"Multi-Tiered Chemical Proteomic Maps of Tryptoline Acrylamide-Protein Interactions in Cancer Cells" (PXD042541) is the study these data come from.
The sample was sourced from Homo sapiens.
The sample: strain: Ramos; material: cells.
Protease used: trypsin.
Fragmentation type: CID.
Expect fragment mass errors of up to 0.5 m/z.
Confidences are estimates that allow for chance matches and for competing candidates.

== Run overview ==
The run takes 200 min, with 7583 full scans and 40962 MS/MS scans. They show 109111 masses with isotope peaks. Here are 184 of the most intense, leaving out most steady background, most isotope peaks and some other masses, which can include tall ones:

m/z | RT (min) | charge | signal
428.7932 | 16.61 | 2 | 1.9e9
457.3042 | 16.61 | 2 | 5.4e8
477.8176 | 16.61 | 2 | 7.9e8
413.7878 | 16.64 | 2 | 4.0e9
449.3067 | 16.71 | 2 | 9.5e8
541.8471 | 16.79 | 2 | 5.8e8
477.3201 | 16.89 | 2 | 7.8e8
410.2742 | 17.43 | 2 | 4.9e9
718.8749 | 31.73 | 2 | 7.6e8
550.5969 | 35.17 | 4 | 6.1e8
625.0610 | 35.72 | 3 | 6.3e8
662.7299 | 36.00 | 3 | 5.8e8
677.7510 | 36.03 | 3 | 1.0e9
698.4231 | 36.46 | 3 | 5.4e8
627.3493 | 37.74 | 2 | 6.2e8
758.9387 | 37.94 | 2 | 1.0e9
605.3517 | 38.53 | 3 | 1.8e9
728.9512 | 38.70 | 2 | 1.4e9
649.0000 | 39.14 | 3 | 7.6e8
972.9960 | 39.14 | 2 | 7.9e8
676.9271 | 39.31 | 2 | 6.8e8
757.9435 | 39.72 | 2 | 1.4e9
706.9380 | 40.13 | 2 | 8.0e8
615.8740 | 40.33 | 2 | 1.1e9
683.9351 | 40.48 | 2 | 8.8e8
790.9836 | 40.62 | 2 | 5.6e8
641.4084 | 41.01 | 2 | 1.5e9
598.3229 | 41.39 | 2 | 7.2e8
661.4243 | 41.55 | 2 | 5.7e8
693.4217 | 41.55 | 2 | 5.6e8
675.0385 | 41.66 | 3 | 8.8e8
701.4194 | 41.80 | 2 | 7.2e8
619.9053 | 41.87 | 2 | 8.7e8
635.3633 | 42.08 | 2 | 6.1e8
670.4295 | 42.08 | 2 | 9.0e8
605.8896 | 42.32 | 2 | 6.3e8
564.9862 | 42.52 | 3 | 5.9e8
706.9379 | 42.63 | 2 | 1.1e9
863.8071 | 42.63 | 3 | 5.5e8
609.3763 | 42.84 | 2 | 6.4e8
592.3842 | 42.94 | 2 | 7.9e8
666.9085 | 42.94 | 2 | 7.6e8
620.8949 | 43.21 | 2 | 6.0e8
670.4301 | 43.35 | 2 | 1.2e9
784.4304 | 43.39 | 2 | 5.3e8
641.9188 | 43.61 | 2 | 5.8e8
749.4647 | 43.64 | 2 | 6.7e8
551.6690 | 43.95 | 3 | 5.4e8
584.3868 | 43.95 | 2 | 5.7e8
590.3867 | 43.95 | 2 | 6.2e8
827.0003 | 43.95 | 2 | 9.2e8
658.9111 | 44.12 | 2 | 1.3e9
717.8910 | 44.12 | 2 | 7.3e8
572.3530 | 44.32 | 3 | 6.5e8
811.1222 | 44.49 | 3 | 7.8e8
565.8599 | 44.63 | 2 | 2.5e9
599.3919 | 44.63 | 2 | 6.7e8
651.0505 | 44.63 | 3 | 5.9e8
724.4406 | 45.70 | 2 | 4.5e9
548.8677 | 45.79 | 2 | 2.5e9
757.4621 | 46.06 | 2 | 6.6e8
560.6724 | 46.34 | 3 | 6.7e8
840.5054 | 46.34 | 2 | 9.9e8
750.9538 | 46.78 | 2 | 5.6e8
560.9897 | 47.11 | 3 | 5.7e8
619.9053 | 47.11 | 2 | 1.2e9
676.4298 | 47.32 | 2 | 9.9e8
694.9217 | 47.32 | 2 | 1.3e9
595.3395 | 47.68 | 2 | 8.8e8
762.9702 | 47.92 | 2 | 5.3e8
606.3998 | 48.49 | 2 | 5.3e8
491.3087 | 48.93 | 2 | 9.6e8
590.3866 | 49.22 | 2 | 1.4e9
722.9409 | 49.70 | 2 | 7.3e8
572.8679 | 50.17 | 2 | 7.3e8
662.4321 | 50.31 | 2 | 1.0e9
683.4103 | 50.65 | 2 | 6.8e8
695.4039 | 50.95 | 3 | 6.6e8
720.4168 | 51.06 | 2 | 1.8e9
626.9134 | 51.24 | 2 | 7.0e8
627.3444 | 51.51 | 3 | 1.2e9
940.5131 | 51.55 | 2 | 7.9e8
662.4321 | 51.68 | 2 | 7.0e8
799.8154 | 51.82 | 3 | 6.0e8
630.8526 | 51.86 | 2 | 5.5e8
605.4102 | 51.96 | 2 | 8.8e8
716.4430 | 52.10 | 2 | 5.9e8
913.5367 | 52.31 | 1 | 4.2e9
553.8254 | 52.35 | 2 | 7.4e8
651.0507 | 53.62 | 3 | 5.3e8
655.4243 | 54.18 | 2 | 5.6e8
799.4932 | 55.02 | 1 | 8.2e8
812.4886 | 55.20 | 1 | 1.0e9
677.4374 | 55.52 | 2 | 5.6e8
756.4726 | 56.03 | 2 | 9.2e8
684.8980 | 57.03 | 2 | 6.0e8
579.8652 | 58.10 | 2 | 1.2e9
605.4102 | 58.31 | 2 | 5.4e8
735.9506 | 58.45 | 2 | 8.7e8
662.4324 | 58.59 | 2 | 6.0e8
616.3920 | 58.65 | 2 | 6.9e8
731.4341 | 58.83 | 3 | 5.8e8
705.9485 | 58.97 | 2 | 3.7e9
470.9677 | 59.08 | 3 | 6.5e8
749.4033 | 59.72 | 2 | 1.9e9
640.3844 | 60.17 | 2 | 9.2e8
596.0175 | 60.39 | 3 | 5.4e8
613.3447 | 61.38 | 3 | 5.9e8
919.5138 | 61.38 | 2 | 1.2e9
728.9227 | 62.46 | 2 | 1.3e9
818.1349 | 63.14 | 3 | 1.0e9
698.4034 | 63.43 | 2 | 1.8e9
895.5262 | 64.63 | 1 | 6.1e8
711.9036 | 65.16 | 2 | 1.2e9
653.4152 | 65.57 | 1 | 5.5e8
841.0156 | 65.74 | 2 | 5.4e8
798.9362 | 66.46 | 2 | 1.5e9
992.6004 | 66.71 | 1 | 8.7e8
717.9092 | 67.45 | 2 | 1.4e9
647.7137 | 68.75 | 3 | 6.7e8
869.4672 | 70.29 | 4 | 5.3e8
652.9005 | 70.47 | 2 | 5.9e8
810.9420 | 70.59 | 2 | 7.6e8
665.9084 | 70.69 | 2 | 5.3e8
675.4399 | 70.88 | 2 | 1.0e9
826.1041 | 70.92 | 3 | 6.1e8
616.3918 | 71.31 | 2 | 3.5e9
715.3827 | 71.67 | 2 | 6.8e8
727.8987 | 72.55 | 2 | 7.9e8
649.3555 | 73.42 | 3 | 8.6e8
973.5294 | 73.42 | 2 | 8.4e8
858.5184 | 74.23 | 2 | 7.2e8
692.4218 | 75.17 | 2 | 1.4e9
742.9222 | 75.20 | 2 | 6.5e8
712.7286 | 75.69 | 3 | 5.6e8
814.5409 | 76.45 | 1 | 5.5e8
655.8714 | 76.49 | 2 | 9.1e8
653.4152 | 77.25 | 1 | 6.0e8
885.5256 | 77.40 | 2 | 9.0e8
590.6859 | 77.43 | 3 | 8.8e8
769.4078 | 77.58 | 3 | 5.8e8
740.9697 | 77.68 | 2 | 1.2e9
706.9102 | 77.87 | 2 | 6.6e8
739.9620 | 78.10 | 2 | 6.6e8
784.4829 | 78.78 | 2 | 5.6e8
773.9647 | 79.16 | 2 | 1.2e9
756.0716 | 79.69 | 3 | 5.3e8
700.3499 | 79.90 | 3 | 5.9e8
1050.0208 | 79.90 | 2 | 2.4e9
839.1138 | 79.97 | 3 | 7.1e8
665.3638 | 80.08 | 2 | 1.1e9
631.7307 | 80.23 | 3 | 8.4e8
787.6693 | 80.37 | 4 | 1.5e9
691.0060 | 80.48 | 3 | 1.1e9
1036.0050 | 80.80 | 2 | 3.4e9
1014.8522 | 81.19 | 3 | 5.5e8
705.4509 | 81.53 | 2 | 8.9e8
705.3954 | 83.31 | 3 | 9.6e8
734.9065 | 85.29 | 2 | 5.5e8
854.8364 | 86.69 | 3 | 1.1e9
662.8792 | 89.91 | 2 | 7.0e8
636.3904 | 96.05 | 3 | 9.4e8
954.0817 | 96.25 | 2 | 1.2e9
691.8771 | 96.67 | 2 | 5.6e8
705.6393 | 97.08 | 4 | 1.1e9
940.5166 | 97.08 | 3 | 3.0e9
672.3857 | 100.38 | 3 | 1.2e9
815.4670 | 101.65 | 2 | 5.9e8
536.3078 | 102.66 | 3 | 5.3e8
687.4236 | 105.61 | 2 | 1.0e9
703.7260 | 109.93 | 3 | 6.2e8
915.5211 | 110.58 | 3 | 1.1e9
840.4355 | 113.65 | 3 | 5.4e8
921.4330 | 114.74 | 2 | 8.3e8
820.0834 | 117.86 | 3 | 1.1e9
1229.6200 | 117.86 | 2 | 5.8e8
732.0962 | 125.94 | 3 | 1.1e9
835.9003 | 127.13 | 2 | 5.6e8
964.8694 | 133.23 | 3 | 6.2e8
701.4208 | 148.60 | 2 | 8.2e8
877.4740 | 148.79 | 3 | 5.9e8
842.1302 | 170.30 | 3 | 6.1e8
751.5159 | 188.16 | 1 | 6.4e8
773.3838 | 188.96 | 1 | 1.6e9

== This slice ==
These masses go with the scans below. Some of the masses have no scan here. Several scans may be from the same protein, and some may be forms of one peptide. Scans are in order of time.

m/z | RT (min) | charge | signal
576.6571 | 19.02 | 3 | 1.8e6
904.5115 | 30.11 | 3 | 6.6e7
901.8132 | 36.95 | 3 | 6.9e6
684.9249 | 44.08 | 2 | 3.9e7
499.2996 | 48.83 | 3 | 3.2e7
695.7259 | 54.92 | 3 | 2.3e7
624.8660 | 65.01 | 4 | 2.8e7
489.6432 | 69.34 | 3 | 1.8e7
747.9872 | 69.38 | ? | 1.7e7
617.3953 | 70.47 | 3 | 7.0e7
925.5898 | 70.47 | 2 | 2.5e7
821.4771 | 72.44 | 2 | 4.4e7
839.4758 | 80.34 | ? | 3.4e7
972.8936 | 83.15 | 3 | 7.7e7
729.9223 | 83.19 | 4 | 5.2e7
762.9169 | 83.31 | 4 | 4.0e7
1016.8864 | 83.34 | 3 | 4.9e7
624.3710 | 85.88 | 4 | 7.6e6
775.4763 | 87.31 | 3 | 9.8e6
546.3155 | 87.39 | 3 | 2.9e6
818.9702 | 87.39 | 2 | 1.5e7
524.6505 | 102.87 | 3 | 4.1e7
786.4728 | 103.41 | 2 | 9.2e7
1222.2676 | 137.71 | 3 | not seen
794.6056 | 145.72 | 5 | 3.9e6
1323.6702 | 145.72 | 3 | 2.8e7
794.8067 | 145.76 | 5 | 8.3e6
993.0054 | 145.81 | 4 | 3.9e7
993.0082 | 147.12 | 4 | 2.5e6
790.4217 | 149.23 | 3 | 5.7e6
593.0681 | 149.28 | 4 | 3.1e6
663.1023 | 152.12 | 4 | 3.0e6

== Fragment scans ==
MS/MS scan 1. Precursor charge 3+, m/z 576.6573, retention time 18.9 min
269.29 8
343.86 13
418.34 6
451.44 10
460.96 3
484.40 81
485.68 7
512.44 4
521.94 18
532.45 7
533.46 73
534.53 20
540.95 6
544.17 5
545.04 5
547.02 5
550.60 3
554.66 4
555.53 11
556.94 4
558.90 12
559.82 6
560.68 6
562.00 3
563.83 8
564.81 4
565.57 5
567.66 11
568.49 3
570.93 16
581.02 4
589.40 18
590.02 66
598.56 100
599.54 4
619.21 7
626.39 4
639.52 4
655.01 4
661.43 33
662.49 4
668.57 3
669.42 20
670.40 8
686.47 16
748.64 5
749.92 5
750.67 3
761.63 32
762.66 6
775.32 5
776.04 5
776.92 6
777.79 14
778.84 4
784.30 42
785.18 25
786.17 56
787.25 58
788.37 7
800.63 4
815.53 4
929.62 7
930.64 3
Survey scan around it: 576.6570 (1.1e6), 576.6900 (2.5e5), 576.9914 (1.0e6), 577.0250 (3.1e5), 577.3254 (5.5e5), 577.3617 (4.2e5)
Best hit: (+304.21)-LDQPGNLPGSNRR - almost certain, 99%
Source protein: Proliferation marker protein Ki-67 (MKI67, P46013)
Fragment ions:
y11 2+ 598.56
b2 533.46
b3 661.43
y6-NH3 669.42
y5 589.40
b7 2+ 521.94
y6 686.47
b12 2+ 777.79
y6 2+ 343.86
y6-NH3 13C 670.40
b6 929.62
y4 532.45
b1 418.34
b3 13C 662.49
b5 815.53
b6 13C 930.64

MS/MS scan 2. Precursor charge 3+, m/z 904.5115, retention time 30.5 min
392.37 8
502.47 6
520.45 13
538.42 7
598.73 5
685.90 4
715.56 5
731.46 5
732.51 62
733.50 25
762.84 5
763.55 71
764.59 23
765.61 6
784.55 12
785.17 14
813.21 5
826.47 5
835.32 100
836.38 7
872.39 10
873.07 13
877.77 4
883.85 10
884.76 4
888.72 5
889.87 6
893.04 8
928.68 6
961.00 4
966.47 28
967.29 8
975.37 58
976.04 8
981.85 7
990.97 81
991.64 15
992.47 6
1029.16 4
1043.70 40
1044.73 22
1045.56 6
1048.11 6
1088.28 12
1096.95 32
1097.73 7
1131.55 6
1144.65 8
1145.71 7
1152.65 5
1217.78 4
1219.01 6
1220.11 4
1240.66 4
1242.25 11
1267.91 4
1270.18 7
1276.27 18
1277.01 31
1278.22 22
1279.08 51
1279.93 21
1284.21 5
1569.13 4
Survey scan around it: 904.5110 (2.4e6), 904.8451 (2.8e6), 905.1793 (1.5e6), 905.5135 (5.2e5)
Best hit: (+304.21)-SQPDPVDTPTSSK(+304.21)PQSK(+304.21) - almost certain, 99%
Source protein: Proliferation marker protein Ki-67 (MKI67, P46013)
Fragment ions:
y10 2+ 835.32
y13 2+ 990.97
y4 763.55
b4 732.51
b13 2+ 975.37
b7 1043.70
y15 2+ 1096.95
b13-H2O 2+ or b13-NH3 2+ 966.47
b4 13C 733.50
y4 13C 764.59
b7 13C 1044.73
b2 520.45
y9 2+ 784.55
y11-H2O 2+ 883.85
b1 392.37
b8 1144.65
y2 538.42
y13-H2O 2+ 981.85
b8 13C 1145.71
b2-H2O 502.47
y14 2+ 1048.11
b16 2+ 1131.55
b6 928.68
y5 2+ 598.73

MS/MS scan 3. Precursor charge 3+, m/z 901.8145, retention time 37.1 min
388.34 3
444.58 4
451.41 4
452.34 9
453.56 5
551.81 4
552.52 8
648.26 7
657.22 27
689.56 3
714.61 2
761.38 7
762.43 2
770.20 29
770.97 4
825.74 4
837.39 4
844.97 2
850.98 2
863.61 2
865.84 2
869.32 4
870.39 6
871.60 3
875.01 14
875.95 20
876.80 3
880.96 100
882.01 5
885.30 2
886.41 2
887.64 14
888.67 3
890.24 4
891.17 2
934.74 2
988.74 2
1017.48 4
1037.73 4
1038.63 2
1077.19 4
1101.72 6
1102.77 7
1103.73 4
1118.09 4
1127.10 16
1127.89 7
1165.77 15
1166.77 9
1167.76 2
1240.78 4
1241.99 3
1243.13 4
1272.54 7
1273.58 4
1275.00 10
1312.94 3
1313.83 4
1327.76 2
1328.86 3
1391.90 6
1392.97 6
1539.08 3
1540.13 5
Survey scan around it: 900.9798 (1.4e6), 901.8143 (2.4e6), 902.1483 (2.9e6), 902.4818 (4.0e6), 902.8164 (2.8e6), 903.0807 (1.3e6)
Best hit: (+304.21)-M(+15.99)PC(+57.02)QSLQPEPINTPTHTK(+304.21) - almost certain, 99%
Source protein: Proliferation marker protein Ki-67 (MKI67, P46013)
Fragment ions:
y11 2+ 770.20
y9 2+ 657.22
b7 1165.77
y5 887.64
b1 452.34
b7 13C 1166.77
y2 552.52
y7 1102.77
b9 1391.90
y1 451.41
b6 1037.73
y7 13C 1103.73
y11 1539.08
y9 1312.94
y5 13C 888.67
y3 689.56
b6 13C 1038.63
y6 988.74

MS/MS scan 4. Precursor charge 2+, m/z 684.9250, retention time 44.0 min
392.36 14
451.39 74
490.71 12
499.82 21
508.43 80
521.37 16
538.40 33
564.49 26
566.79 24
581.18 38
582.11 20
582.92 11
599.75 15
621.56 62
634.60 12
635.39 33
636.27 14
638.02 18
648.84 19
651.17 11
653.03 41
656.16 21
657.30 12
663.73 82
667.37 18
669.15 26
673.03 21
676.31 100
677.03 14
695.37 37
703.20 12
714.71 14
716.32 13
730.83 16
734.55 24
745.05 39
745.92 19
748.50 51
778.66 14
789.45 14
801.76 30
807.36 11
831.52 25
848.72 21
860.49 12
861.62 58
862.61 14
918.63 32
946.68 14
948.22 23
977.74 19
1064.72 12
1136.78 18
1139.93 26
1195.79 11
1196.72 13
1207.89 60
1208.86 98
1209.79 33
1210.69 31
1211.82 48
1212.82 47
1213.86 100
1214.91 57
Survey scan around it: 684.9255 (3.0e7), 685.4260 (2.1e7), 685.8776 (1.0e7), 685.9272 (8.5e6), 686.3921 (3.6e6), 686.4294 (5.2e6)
Best hit: (+304.21)-SENLLGK(+304.21) - almost certain, 99%
Source protein: Proliferation marker protein Ki-67 (MKI67, P46013) (or a close relative)
Fragment ions:
p-H2O 2+ 676.31
y2 508.43
y1 451.39
y3 621.56
b5 861.62
b4 748.50
b3 635.39
b6 918.63
y4 734.55
y5 848.72
y6 977.74
b2 521.37
b5 13C 862.61
b3 13C 636.27
b1 392.36

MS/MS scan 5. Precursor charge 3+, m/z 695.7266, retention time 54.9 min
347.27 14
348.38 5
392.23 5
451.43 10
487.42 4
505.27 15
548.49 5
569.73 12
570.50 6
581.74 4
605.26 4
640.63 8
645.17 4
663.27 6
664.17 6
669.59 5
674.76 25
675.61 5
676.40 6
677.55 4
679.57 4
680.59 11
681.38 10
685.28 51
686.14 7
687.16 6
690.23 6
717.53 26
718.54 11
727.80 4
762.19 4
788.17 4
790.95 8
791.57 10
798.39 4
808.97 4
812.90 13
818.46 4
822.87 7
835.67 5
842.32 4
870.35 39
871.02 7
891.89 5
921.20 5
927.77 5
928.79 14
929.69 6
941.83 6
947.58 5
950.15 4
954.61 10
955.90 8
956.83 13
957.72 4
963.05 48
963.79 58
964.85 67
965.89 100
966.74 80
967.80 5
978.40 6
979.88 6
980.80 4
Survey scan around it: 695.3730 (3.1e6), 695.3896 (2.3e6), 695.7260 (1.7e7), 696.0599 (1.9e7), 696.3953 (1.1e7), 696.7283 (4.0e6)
Best hit: (+304.21)-SLPDTELMK(+304.21)DTAR - almost certain, 99%
Source protein: Proliferation marker protein Ki-67 (MKI67, P46013)
Fragment ions:
y9 2+ 685.28
b10 2+ 870.35
b4 717.53
b2 505.27
y3 347.27
b9 2+ 812.90
y7 2+ 569.73
b4 13C 718.54
b12 2+ 955.90
y11 2+ 790.95
b1 392.23
b6 947.58
b5 818.46
b2-H2O 487.42

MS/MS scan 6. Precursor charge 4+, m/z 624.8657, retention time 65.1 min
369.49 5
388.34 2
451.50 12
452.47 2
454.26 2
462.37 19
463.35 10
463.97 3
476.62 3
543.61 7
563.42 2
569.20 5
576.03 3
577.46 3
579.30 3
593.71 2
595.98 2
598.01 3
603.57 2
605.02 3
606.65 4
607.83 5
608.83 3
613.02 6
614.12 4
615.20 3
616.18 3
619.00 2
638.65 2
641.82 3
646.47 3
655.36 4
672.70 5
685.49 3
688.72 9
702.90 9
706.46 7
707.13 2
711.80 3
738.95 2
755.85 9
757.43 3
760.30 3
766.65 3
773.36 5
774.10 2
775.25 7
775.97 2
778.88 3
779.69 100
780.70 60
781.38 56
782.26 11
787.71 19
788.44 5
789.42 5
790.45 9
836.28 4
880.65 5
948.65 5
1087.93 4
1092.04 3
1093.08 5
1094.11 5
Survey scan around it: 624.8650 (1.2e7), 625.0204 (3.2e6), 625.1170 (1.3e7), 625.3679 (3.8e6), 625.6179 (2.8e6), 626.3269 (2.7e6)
Best hit: (+304.21)-K(+304.21)ADTEEEFLAFRK(+304.21) - almost certain, 99%
Source protein: Proliferation marker protein Ki-67 (MKI67, P46013)
Fragment ions:
b8 2+ 779.69
y10 2+ 787.71
b3 2+ 462.37
y1 451.50
b2-H2O 790.45
y1 13C 452.47

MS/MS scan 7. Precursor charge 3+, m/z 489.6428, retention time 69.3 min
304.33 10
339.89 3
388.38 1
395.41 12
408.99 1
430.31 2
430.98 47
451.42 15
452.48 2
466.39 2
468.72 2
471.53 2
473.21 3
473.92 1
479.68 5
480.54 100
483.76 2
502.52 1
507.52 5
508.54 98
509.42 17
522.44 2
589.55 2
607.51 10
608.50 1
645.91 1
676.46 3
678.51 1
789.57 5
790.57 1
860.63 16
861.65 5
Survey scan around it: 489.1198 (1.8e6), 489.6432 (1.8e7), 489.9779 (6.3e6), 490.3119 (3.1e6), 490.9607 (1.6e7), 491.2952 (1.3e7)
Best hit: (+304.21)-EELLAVGK(+304.21) - almost certain, 99%
Source protein: Proliferation marker protein Ki-67 (MKI67, P46013)
Fragment ions:
b6 2+ 480.54
y2 508.54
b5 2+ 430.98
y2 13C 509.42
b5 860.63
y1 451.42
b4 2+ 395.41
y3 2+ 304.33
y3 607.51
b4 789.57
b5 13C 861.65
y4 2+ 339.89
b3 676.46
p-H2O 3+ 483.76
y1 13C 452.48
y3 13C 608.50
y4 678.51
b4 13C 790.57

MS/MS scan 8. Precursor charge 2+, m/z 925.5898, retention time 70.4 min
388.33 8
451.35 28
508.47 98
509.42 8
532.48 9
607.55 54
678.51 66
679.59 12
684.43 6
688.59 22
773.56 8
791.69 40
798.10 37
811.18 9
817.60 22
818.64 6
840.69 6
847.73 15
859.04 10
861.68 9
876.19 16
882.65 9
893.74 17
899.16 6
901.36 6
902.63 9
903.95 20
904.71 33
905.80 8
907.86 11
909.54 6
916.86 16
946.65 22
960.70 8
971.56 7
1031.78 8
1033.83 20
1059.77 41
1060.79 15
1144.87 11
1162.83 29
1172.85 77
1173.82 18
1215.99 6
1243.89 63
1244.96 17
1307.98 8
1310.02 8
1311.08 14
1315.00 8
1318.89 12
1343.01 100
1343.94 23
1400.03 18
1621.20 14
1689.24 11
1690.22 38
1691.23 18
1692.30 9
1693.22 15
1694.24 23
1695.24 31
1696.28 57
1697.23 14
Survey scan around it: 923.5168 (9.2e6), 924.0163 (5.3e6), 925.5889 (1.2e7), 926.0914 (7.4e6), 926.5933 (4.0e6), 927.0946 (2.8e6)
Compared with scan 7, this peptide measures about 383.26 Da heavier. The peaks in common include that scan's y1, y2, y3 and y4. Shifted by that mass: that scan's b3 to 1059.77 (b7 here), b4 to 1172.85 (b8 here), b5 to 1243.89 (b9 here).
Best hit: VGVK(+304.21)EELLAVGK(+304.21) - almost certain, 99%
Source protein: Proliferation marker protein Ki-67 (MKI67, P46013)
Fragment ions:
b10 1343.01
y2 508.47
b8 1172.85
y4 678.51
b9 1243.89
y3 607.55
b7 1059.77
y5 791.69
y9 2+ 798.10
y6 904.71
y8 1162.83
y1 451.35
y10 1694.24
b10 13C 1343.94
b6 946.65
b4 688.59
b5 817.60
y7 1033.83
b11 1400.03
b8 13C 1173.82
b9 13C 1244.96
p-H2O 2+ 916.86
y11 2+ 876.19
b7 13C 1060.79
y10 2+ 847.73
y4 13C 679.59
a8 or y8-H2O 1144.87
y6 13C 905.80
y2 13C 509.42
y5-H2O 773.56
a10 1315.00
a7 1031.78
b5 13C 818.64
a9 1215.99

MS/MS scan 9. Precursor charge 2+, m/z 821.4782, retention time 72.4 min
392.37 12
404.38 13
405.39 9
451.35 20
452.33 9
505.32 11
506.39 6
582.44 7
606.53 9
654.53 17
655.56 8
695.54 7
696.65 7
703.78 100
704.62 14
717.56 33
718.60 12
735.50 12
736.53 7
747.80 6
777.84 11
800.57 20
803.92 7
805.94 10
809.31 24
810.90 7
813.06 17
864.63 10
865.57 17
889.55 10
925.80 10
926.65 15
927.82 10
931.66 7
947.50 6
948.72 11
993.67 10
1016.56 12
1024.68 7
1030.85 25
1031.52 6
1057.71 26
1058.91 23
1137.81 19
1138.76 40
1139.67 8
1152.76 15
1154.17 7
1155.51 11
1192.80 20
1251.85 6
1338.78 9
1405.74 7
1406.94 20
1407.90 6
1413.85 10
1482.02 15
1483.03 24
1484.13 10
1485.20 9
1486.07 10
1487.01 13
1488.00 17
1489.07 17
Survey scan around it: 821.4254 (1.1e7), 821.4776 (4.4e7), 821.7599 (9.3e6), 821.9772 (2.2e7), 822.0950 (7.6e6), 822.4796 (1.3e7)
Relative to scan 5, this peptide measures about 443.22 Da lighter. Recurring here: that scan's b1, b2, b4 and b6.
Best hit: (+304.21)-SLPDTELMK(+304.21) - highly likely, 90%
Source protein: Proliferation marker protein Ki-67 (MKI67, P46013)
Fragment ions:
b4 717.56
b5-H2O 800.57
y1 451.35
y7 1137.81
b4 13C 718.60
b1 392.37
b2 505.32
y5 925.80
y2 582.44
y3 695.54
b6 947.50

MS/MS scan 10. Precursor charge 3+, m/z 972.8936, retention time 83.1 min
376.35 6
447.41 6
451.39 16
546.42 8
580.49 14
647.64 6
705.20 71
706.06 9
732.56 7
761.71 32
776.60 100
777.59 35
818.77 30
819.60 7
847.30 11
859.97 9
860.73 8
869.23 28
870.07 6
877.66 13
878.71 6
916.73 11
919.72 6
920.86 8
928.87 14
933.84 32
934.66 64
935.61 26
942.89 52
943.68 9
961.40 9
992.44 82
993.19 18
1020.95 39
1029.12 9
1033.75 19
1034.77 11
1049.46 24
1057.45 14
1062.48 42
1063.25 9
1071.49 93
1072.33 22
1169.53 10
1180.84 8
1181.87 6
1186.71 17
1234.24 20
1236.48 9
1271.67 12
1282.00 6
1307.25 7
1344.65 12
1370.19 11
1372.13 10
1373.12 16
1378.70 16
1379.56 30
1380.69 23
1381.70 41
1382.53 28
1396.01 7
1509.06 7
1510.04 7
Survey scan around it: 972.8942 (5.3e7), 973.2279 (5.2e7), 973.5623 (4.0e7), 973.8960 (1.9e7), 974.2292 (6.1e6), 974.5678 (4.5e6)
Best hit: (+304.21)-AAVGEEK(+304.21)DINTFVGTPVEK(+304.21) - almost certain, 99%
Source protein: Proliferation marker protein Ki-67 (MKI67, P46013)
Fragment ions:
y4 776.60
b15 2+ 1071.49
b13 2+ 992.44
b8 2+ 705.20
y6 934.66
b12 2+ 942.89
b14 2+ 1020.95
y4 13C 777.59
b9 2+ 761.71
b12-H2O 2+ 933.84
b10 2+ 818.77
b11 2+ 869.23
y6 13C 935.61
y7 1033.75
y1 451.39
y2 580.49
y5 877.66
y18 2+ 1271.67
y6-H2O 916.73
y7 13C 1034.77
b17 2+ 1169.53
b3 546.42
y8 1180.84
y11 13C 1510.04
y11 1509.06
y10 1396.01
b5 732.56
b1 376.35
y9 1282.00
b7 2+ 647.64
b2 447.41
y5 13C 878.71
y8 13C 1181.87

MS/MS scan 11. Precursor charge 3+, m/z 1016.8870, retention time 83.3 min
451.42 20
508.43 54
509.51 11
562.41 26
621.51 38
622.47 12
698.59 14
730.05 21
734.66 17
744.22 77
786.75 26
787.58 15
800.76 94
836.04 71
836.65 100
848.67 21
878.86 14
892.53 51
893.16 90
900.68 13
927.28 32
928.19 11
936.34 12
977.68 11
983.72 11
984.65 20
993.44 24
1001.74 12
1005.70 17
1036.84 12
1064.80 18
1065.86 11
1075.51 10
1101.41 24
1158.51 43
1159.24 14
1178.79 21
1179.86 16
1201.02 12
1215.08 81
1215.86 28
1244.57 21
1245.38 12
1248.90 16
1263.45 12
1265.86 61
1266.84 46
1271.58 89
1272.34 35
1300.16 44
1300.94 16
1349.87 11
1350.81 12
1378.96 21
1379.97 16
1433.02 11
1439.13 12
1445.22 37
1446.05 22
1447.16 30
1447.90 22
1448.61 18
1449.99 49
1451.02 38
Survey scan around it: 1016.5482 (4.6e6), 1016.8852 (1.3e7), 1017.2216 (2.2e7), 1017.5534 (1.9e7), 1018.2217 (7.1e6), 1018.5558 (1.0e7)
Relative to scan 4, this peptide measures about 1679.80 Da heavier. The peaks in common include that scan's y1, y2, y3, y4, y5 and y6.
Best hit: (+304.21)-EQPQLTSTC(+57.02)HIAISNSENLLGK(+304.21) - almost certain, 99%
Source protein: Proliferation marker protein Ki-67 (MKI67, P46013)
Fragment ions:
b11 2+ 800.76
b20 2+ 1271.58
b19 2+ 1215.08
b10 2+ 744.22
b12 2+ 836.04
y9 1265.86
y2 508.43
b13 2+ 892.53
y11 1449.99
y9 13C 1266.84
b21 2+ 1300.16
b18 2+ 1158.51
y11 13C 1451.02
y3 621.51
b14-H2O 2+ 927.28
b2 562.41
b17 2+ 1101.41
y8 1178.79
y10 1378.96
y20 2+ 1244.57
y5 848.67
y1 451.42
y7 1064.80
y4 734.66
y8 13C 1179.86
y10 13C 1379.97
b5 900.68
b14 2+ 936.34
b16 2+ 1036.84
y3 13C 622.47
b6 1001.74
b9 1349.87
b6-H2O 983.72
y6 977.68
y7 13C 1065.86
y2 13C 509.51

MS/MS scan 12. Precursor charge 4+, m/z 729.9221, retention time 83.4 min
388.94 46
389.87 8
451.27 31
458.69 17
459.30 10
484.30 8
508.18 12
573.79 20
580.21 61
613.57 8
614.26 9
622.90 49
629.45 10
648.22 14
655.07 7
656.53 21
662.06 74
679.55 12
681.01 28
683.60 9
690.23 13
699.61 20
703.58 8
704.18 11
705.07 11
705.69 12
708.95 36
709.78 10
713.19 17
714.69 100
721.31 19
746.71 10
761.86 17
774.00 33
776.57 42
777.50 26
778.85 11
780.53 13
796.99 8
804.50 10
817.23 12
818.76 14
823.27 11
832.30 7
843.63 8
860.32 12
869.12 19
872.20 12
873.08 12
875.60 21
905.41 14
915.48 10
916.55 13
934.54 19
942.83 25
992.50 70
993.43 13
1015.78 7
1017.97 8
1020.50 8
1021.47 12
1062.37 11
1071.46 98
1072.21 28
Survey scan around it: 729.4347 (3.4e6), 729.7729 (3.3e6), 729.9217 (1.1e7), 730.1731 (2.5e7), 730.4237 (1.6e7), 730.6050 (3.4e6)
The same neutral mass as scan 10, at another charge and at about the same time. Shared peaks include that scan's b12 2+, b13 2+, b14 2+, b15 2+, y1, y2, y4 and y6.
Best hit: (+304.21)-AAVGEEK(+304.21)DINTFVGTPVEK(+304.21) - almost certain, 99%
Source protein: Proliferation marker protein Ki-67 (MKI67, P46013)
Fragment ions:
b15 2+ 1071.46
b13 2+ 992.50
y2 580.21
y4 2+ 388.94
y4 776.57
y1 451.27
y4 13C 777.50
b12 2+ 942.83
b11 2+ 869.12
y6 934.54
y6-H2O 916.55
y3 679.55
b8 2+ 705.07
b14 2+ 1020.50
y7-H2O 1015.78

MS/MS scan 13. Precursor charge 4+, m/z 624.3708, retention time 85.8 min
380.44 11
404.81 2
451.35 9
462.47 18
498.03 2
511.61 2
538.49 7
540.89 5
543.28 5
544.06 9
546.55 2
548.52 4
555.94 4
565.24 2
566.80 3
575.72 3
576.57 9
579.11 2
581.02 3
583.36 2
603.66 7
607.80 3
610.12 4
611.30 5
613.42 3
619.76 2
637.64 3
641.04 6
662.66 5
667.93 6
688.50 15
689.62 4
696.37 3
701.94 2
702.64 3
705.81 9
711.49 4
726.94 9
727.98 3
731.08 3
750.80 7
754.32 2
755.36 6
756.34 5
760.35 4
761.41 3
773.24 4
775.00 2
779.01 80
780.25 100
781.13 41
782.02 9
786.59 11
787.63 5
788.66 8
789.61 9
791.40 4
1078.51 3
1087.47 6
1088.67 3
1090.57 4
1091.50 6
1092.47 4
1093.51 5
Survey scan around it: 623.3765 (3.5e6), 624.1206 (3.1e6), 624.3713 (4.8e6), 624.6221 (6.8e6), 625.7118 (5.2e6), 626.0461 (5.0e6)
Best hit: (+304.21)-K(+304.21)ADVEEEFLAFRK(+304.21) - almost certain, 99%
Source protein: Proliferation marker protein Ki-67 (MKI67, P46013)
Fragment ions:
b8 2+ 779.01
b3 2+ 462.47
y10 2+ 786.59
b5 2+ 576.57
y1 451.35
b7 2+ 705.81

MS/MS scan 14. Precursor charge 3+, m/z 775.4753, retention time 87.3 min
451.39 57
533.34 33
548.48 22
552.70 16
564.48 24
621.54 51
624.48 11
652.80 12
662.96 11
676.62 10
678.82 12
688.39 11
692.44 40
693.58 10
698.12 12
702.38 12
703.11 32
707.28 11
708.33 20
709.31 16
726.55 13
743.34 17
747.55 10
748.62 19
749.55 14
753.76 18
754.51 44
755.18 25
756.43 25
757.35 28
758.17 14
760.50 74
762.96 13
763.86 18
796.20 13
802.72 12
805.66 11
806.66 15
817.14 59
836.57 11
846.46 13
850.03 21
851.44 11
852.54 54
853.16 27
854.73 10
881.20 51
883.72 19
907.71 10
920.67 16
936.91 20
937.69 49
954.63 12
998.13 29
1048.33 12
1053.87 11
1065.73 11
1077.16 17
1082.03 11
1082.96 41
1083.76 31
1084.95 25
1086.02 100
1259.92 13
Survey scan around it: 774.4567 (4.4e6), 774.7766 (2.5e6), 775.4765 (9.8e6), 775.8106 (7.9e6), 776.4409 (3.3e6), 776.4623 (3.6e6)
Best hit: (+304.21)-EK(+304.21)AQPLEDLAGLK(+304.21) - almost certain, 99%
Source protein: Proliferation marker protein Ki-67 (MKI67, P46013)
Fragment ions:
b8 2+ 760.50
b9 2+ 817.14
y1 451.39
b10 2+ 852.54
y3 621.54
b11 2+ 881.20
b3 or b12 2+ 937.69
y4 692.44
b4 2+ 533.34
b7 2+ 703.11
y2 564.48
y6 920.67
y9 1259.92
b4 1065.73
y5 805.66
y4 13C 693.58

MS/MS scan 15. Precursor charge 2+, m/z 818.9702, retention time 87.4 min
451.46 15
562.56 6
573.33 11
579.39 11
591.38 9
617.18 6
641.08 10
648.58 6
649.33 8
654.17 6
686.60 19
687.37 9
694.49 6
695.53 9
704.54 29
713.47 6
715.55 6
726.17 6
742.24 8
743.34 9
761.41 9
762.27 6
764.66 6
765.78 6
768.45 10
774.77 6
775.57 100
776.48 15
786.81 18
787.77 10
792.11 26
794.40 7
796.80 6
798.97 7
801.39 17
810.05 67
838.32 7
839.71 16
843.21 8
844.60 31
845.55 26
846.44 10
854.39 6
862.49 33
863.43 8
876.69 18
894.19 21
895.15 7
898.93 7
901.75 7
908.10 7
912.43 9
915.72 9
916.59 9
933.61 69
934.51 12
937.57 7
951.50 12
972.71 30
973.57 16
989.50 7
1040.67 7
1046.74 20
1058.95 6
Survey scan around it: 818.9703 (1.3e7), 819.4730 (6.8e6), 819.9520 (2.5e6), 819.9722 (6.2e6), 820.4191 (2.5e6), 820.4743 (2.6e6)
Best hit: DINTFLGTPVQK(+304.21) - almost certain, 99%
Source protein: Proliferation marker protein Ki-67 (MKI67, P46013)
Fragment ions:
y4 775.57
y6 933.61
p-H2O 2+ 810.05
b8 862.49
b6 704.54
y7 1046.74
y5 876.69
y4 13C 776.48
y1 451.46
y6 13C 934.51
y2 579.39
b5-H2O 573.33
b5 591.38
b7 761.41
b8 13C 863.43
b10-H2O 1040.67

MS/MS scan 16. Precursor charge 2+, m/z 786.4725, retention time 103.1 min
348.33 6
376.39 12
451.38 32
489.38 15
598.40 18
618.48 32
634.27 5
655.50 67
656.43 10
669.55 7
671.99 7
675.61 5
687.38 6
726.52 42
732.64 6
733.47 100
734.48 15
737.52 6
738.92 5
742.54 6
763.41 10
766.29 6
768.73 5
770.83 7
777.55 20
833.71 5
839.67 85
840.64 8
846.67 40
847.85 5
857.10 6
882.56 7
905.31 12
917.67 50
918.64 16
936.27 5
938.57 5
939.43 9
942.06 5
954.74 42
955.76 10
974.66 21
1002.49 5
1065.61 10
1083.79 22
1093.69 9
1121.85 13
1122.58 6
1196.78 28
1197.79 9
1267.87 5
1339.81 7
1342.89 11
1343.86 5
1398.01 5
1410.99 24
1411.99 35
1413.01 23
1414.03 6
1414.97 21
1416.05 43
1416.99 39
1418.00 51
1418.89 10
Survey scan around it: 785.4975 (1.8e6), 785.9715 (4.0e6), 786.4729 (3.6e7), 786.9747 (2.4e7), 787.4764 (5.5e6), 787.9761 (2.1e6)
Best hit: (+304.21)-ALEDLAGFK(+304.21) - about even, 50%; else (+304.21)-AIEDLAGFK(+304.21) - about even, 50%
Source protein: Proliferation marker protein Ki-67 (MKI67, P46013)
Fragment ions for the first candidate:
b4 733.47
y5 839.67
y3 655.50
b6 917.67
y6 954.74
y4 726.52
b5 846.67
b3 618.48
y1 451.38
y8 1196.78
y7 1083.79
b7 974.66
p-H2O 2+ 777.55
y2 598.40
b6 13C 918.64
b2 489.38
b4 13C 734.48
b8 1121.85
b1 376.39
y3 13C 656.43
y7-H2O 1065.61
y6 13C 955.76
y8 13C 1197.79
a8 1093.69
y5 13C 840.64
a1 348.33
b5 13C 847.85

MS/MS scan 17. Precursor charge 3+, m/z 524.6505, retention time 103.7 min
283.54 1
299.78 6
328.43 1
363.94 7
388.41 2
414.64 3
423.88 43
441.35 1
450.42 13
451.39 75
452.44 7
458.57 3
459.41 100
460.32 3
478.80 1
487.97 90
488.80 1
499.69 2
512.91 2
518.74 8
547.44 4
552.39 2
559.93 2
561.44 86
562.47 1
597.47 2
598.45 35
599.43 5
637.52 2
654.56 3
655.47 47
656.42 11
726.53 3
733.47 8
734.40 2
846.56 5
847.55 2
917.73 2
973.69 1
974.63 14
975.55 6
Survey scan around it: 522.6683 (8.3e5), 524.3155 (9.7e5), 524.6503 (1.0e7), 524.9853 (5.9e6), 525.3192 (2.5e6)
Best hit: (+304.21)-ALEDLAGFK(+304.21) - about even, 50%; else (+304.21)-AIEDLAGFK(+304.21) - about even, 50%
Source protein: Proliferation marker protein Ki-67 (MKI67, P46013)
Fragment ions for the first candidate:
b6 2+ 459.41
b7 2+ 487.97
b8 2+ 561.44
y1 451.39
y3 655.47
b5 2+ 423.88
y2 598.45
b7 974.63
b6-H2O 2+ 450.42
y3 13C 656.42
b4 733.47
p-H2O 3+ 518.74
y1 13C 452.44
y4 2+ 363.94
b7 13C 975.55
y2 2+ 299.78
b5 846.56
y2 13C 599.43
y4 726.53
y3-H2O 637.52
b6 917.73
b5 13C 847.55
b4 13C 734.40

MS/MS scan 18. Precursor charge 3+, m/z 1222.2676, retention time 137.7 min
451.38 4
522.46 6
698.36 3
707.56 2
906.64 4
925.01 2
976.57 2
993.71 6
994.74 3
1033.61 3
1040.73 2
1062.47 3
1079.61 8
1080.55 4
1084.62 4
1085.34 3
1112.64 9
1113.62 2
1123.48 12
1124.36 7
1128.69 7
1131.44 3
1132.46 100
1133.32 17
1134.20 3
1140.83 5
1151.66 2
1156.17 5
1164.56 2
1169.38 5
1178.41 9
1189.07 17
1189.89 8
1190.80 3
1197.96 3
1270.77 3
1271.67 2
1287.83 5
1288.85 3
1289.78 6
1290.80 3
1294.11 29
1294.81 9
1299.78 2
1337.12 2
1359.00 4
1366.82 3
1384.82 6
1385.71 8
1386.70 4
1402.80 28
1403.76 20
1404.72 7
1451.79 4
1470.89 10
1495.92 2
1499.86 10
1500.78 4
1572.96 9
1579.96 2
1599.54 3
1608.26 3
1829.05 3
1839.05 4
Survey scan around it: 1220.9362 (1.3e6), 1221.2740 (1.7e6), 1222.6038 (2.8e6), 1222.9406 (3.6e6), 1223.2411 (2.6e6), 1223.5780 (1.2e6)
Best hit: QFQGTDSGEEPLLPTSESFGGNVFFSAQNAAK(+304.21) - highly likely, 90%
Source protein: Proliferation marker protein Ki-67 (MKI67, P46013)
Fragment ions:
y19 2+ 1132.46
y22 2+ 1294.11
b13 1402.80
b13 13C 1403.76
y20 2+ 1189.07
y19-H2O 2+ 1123.48
b28-H2O 2+ 1470.89
b14 1499.86
b13-NH3 1385.71
b10 1079.61
y7 993.71
y2 522.46
b12 1289.78
b13-H2O 1384.82
y8 1140.83
y9 1287.83
y1 451.38
b10 13C 1080.55
b14 13C 1500.78
y6 906.64
b13-NH3 13C 1386.70
b10-NH3 1062.47
y9 13C 1288.85
b12 13C 1290.80
y7 13C 994.74
y9-NH3 1270.77
y4 707.56

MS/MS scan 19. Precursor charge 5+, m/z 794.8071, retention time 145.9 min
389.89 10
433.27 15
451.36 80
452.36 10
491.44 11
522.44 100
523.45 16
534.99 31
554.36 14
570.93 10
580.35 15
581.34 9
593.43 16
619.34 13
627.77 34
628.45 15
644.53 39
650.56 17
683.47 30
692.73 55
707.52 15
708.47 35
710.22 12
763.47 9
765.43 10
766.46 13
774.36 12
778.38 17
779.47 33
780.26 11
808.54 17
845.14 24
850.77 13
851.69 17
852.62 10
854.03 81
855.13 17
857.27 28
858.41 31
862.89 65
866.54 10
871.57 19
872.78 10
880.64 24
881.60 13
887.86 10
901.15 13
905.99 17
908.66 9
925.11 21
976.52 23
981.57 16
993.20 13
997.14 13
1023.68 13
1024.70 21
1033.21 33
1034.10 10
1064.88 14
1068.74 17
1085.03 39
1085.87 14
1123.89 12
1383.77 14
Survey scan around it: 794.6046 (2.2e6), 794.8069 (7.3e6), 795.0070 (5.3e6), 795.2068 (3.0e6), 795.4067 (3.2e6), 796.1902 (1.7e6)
Best hit: (+304.21)-QFQGTDSGEEPLLPTSESFGGNVFFSAQNAAK(+304.21) isolated at M+1 - almost certain, 98%
Source protein: Proliferation marker protein Ki-67 (MKI67, P46013)
Fragment ions:
y2 522.44
b13 2+ 854.03
y1 451.36
y9 2+ 644.53
b3 708.47
y12 2+ 779.47
y17 2+ 1033.21
b7 2+ 534.99
y7-NH3 976.52
y15 2+ 925.11
b7 1068.74
y2 13C 523.45
b6 981.57
y3 593.43
b2 580.35
b1 or y1-H2O 433.27
y4 707.52
b10 1383.77
b5 866.54
y8 2+ 570.93
y1 13C 452.36
b4 765.43

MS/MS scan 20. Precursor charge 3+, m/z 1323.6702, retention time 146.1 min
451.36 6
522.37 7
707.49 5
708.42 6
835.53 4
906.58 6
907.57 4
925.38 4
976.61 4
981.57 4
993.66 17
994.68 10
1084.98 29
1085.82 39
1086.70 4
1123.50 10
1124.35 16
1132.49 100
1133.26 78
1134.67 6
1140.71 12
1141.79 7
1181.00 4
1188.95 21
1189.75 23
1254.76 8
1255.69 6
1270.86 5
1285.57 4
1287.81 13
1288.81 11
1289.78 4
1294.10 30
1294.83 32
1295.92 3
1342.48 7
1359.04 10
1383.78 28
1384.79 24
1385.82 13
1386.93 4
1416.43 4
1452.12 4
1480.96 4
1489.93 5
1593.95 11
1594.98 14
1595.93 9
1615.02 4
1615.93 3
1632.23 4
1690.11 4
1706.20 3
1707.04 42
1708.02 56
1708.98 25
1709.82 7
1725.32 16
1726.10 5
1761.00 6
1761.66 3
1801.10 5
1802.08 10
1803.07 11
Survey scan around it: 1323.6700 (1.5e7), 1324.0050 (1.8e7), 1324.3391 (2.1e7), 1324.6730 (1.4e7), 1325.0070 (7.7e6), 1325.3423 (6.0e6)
Against scan 18, this peptide measures about 304.21 Da heavier. The peaks in common include scan 18's y4, y6, y7, y8, y9, y19 2+, y20 2+ and y22 2+. Moved by the same mass: scan 18's b10 to 1383.78, b12 to 1593.95, b13 to 1707.04.
Best hit: (+304.21)-QFQGTDSGEEPLLPTSESFGGNVFFSAQNAAK(+304.21) - almost certain, 99%
Source protein: Proliferation marker protein Ki-67 (MKI67, P46013)
Fragment ions:
y19 2+ 1132.49
b13 13C 1708.02
b13 1707.04
y22 2+ 1294.10
b10 1383.78
b10 13C 1384.79
y20 2+ 1188.95
y7 993.66
y9 1287.81
y8 1140.71
b12 1593.95
y9 13C 1288.81
y7 13C 994.68
b9 1254.76
y8 13C 1141.79
y2 522.37
y1 451.36
b9 13C 1255.69
b3 708.42
y6 906.58
y9-NH3 1270.86
y4 707.49
y13 1615.02
y6 13C 907.57
y7-NH3 976.61
y5 835.53
b6 981.57
y13 13C 1615.93

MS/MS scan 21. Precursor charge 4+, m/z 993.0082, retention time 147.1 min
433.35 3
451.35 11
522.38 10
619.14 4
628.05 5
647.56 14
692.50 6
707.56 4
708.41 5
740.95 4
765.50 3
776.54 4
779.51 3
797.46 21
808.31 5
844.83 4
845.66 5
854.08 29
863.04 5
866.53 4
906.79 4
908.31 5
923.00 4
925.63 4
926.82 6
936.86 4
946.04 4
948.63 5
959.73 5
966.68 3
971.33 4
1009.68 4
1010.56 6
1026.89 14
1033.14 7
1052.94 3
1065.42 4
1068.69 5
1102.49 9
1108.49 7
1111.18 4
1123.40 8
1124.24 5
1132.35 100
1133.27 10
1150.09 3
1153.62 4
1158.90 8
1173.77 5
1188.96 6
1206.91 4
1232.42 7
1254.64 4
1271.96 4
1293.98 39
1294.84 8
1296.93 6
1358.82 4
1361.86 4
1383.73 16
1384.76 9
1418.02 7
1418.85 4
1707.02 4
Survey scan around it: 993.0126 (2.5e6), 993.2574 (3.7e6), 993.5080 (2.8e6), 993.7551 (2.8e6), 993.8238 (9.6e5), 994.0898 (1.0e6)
The same neutral mass as scan 20, at another charge. Shared peaks include that scan's b9, b10, b13, y1, y2, y4, y19 2+ and y22 2+.
Best hit: (+304.21)-QFQGTDSGEEPLLPTSESFGGNVFFSAQNAAK(+304.21) - almost certain, 99%
Source protein: Proliferation marker protein Ki-67 (MKI67, P46013)
Fragment ions:
y19 2+ 1132.35
y22 2+ 1293.98
b13 2+ 854.08
b12 2+ 797.46
b10 1383.73
y1 451.35
y2 522.38
b10 13C 1384.76
b8-NH3 1108.49
y17 2+ 1033.14
b7 1068.69
b3 708.41
b9 1254.64
y4 707.56
b5 866.53
b13 1707.02
b4 765.50
y12 2+ 779.51

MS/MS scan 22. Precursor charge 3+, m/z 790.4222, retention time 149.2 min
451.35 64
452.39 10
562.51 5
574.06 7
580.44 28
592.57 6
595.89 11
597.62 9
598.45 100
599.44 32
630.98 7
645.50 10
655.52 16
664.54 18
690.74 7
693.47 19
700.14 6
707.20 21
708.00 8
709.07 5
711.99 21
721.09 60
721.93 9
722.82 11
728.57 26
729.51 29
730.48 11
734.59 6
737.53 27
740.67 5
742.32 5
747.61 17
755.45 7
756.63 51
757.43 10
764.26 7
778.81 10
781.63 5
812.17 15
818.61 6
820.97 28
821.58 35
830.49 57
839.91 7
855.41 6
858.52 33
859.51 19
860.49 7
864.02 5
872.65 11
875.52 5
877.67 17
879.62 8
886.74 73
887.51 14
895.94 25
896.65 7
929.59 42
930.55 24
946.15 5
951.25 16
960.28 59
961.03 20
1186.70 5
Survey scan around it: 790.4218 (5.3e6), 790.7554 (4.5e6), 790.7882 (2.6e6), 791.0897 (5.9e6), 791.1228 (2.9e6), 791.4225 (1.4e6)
Best hit: MDFK(+304.21)EDLSGIAEMFK(+304.21) - almost certain, 99%
Source protein: Proliferation marker protein Ki-67 (MKI67, P46013)
Fragment ions:
y2 598.45
b13 2+ 886.74
y1 451.35
b10 2+ 721.09
b14 2+ 960.28
b11 2+ 756.63
y5 929.59
y4 858.52
y2 13C 599.44
y3 729.51
b12 2+ 820.97
y2-H2O 580.44
y5 13C 930.55
b10-H2O 2+ 711.99
y4 13C 859.51
b9 2+ 664.54
b13-H2O 2+ 877.67
b11-H2O 2+ 747.61
b9-H2O 2+ 655.52
b14-H2O 2+ 951.25
b12-H2O 2+ 812.17
y3 13C 730.48
y1 13C 452.39
b7 2+ 592.57
y8 1186.70

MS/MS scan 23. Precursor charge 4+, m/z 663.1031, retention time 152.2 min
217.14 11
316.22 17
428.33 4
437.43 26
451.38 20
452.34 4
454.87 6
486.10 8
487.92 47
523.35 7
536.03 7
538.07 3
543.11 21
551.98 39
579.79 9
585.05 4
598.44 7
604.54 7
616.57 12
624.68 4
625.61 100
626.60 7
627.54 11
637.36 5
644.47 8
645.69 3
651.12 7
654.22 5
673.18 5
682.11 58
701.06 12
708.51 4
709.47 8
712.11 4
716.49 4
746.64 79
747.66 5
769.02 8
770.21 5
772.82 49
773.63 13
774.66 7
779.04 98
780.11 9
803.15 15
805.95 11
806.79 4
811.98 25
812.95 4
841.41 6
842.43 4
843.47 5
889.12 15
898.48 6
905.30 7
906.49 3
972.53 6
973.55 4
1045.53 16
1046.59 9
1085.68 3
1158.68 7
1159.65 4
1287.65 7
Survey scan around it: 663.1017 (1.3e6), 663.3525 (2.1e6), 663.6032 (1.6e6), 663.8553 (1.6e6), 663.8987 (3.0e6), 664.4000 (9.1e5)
Best hit: SEVPEDLAGFIELFQTPSHTK(+304.21) - almost certain, 99%
Source protein: Proliferation marker protein Ki-67 (MKI67, P46013)
Fragment ions:
y8 2+ 625.61
y18 3+ 779.04
y10 2+ 746.64
y9 2+ 682.11
y6 2+ 487.92
y7 2+ 551.98
y5 2+ 437.43
y19 3+ 811.98
y1 451.38
b3 316.22
b10 1045.53
y11 2+ 803.15
b16 2+ 889.12
b13 2+ 701.06
y14 3+ 627.54
b2 217.14
b11 2+ 579.79
b10 13C 1046.59
b12 2+ 644.47
b10 2+ 523.35
y13 2+ 905.30
b12 1287.65
b8 841.41
b9 898.48
y1 13C 452.34
y7-NH3 1085.68

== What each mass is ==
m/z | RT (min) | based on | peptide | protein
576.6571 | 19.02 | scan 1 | (+304.21)-LDQPGNLPGSNRR | MKI67
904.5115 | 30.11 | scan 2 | (+304.21)-SQPDPVDTPTSSK(+304.21)PQSK(+304.21) | MKI67
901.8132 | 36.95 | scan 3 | (+304.21)-M(+15.99)PC(+57.02)QSLQPEPINTPTHTK(+304.21) | MKI67
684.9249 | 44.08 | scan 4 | (+304.21)-SENLLGK(+304.21) | MKI67 (or a close relative)
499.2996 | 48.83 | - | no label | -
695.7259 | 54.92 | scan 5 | (+304.21)-SLPDTELMK(+304.21)DTAR | MKI67
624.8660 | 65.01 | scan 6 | (+304.21)-K(+304.21)ADTEEEFLAFRK(+304.21) | MKI67
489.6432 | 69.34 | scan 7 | (+304.21)-EELLAVGK(+304.21) | MKI67
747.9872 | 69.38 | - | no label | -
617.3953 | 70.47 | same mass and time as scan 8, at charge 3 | VGVK(+304.21)EELLAVGK(+304.21) | MKI67
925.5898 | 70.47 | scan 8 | VGVK(+304.21)EELLAVGK(+304.21) | MKI67
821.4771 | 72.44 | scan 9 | (+304.21)-SLPDTELMK(+304.21) | MKI67
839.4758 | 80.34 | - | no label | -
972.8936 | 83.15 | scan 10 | (+304.21)-AAVGEEK(+304.21)DINTFVGTPVEK(+304.21) | MKI67
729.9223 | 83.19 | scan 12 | (+304.21)-AAVGEEK(+304.21)DINTFVGTPVEK(+304.21) | MKI67
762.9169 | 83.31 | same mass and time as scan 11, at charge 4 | (+304.21)-EQPQLTSTC(+57.02)HIAISNSENLLGK(+304.21) | MKI67
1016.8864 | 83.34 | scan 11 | (+304.21)-EQPQLTSTC(+57.02)HIAISNSENLLGK(+304.21) | MKI67
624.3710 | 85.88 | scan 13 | (+304.21)-K(+304.21)ADVEEEFLAFRK(+304.21) | MKI67
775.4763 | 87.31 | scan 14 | (+304.21)-EK(+304.21)AQPLEDLAGLK(+304.21) | MKI67
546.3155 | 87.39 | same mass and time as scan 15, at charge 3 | DINTFLGTPVQK(+304.21) | MKI67
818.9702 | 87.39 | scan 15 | DINTFLGTPVQK(+304.21) | MKI67
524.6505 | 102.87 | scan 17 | (+304.21)-ALEDLAGFK(+304.21) (I or L uncertain) | MKI67
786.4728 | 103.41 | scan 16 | (+304.21)-ALEDLAGFK(+304.21) (I or L uncertain) | MKI67
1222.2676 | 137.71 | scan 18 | QFQGTDSGEEPLLPTSESFGGNVFFSAQNAAK(+304.21) | MKI67
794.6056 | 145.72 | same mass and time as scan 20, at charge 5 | (+304.21)-QFQGTDSGEEPLLPTSESFGGNVFFSAQNAAK(+304.21) | MKI67
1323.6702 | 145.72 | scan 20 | (+304.21)-QFQGTDSGEEPLLPTSESFGGNVFFSAQNAAK(+304.21) | MKI67
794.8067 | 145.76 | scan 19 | (+304.21)-QFQGTDSGEEPLLPTSESFGGNVFFSAQNAAK(+304.21) isolated at M+1 | MKI67
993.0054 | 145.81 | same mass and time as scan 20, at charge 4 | (+304.21)-QFQGTDSGEEPLLPTSESFGGNVFFSAQNAAK(+304.21) | MKI67
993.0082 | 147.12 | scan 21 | (+304.21)-QFQGTDSGEEPLLPTSESFGGNVFFSAQNAAK(+304.21) | MKI67
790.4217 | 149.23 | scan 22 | MDFK(+304.21)EDLSGIAEMFK(+304.21) | MKI67
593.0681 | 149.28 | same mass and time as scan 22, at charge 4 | MDFK(+304.21)EDLSGIAEMFK(+304.21) | MKI67
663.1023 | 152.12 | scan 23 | SEVPEDLAGFIELFQTPSHTK(+304.21) | MKI67

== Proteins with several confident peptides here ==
- Scans 1, 2, 3, 4, 5, 6, 7, 8, 9, 10, 11, 12, 13, 14, 15, 16, 17, 18, 19, 20, 21, 22 and 23: 18 peptides of Proliferation marker protein Ki-67 (MKI67, P46013). These scans cover residues 746-760, 765-818, 969-981, 1005-1022, 1032-1043, 1220-1228, 1459-1471, 1496-1512, 1704-1724, 1761-1773, 1794-1818, 1883-1895 and 1909-1927 of its 3256 residues. 1 of the peptides could also come from a close relative.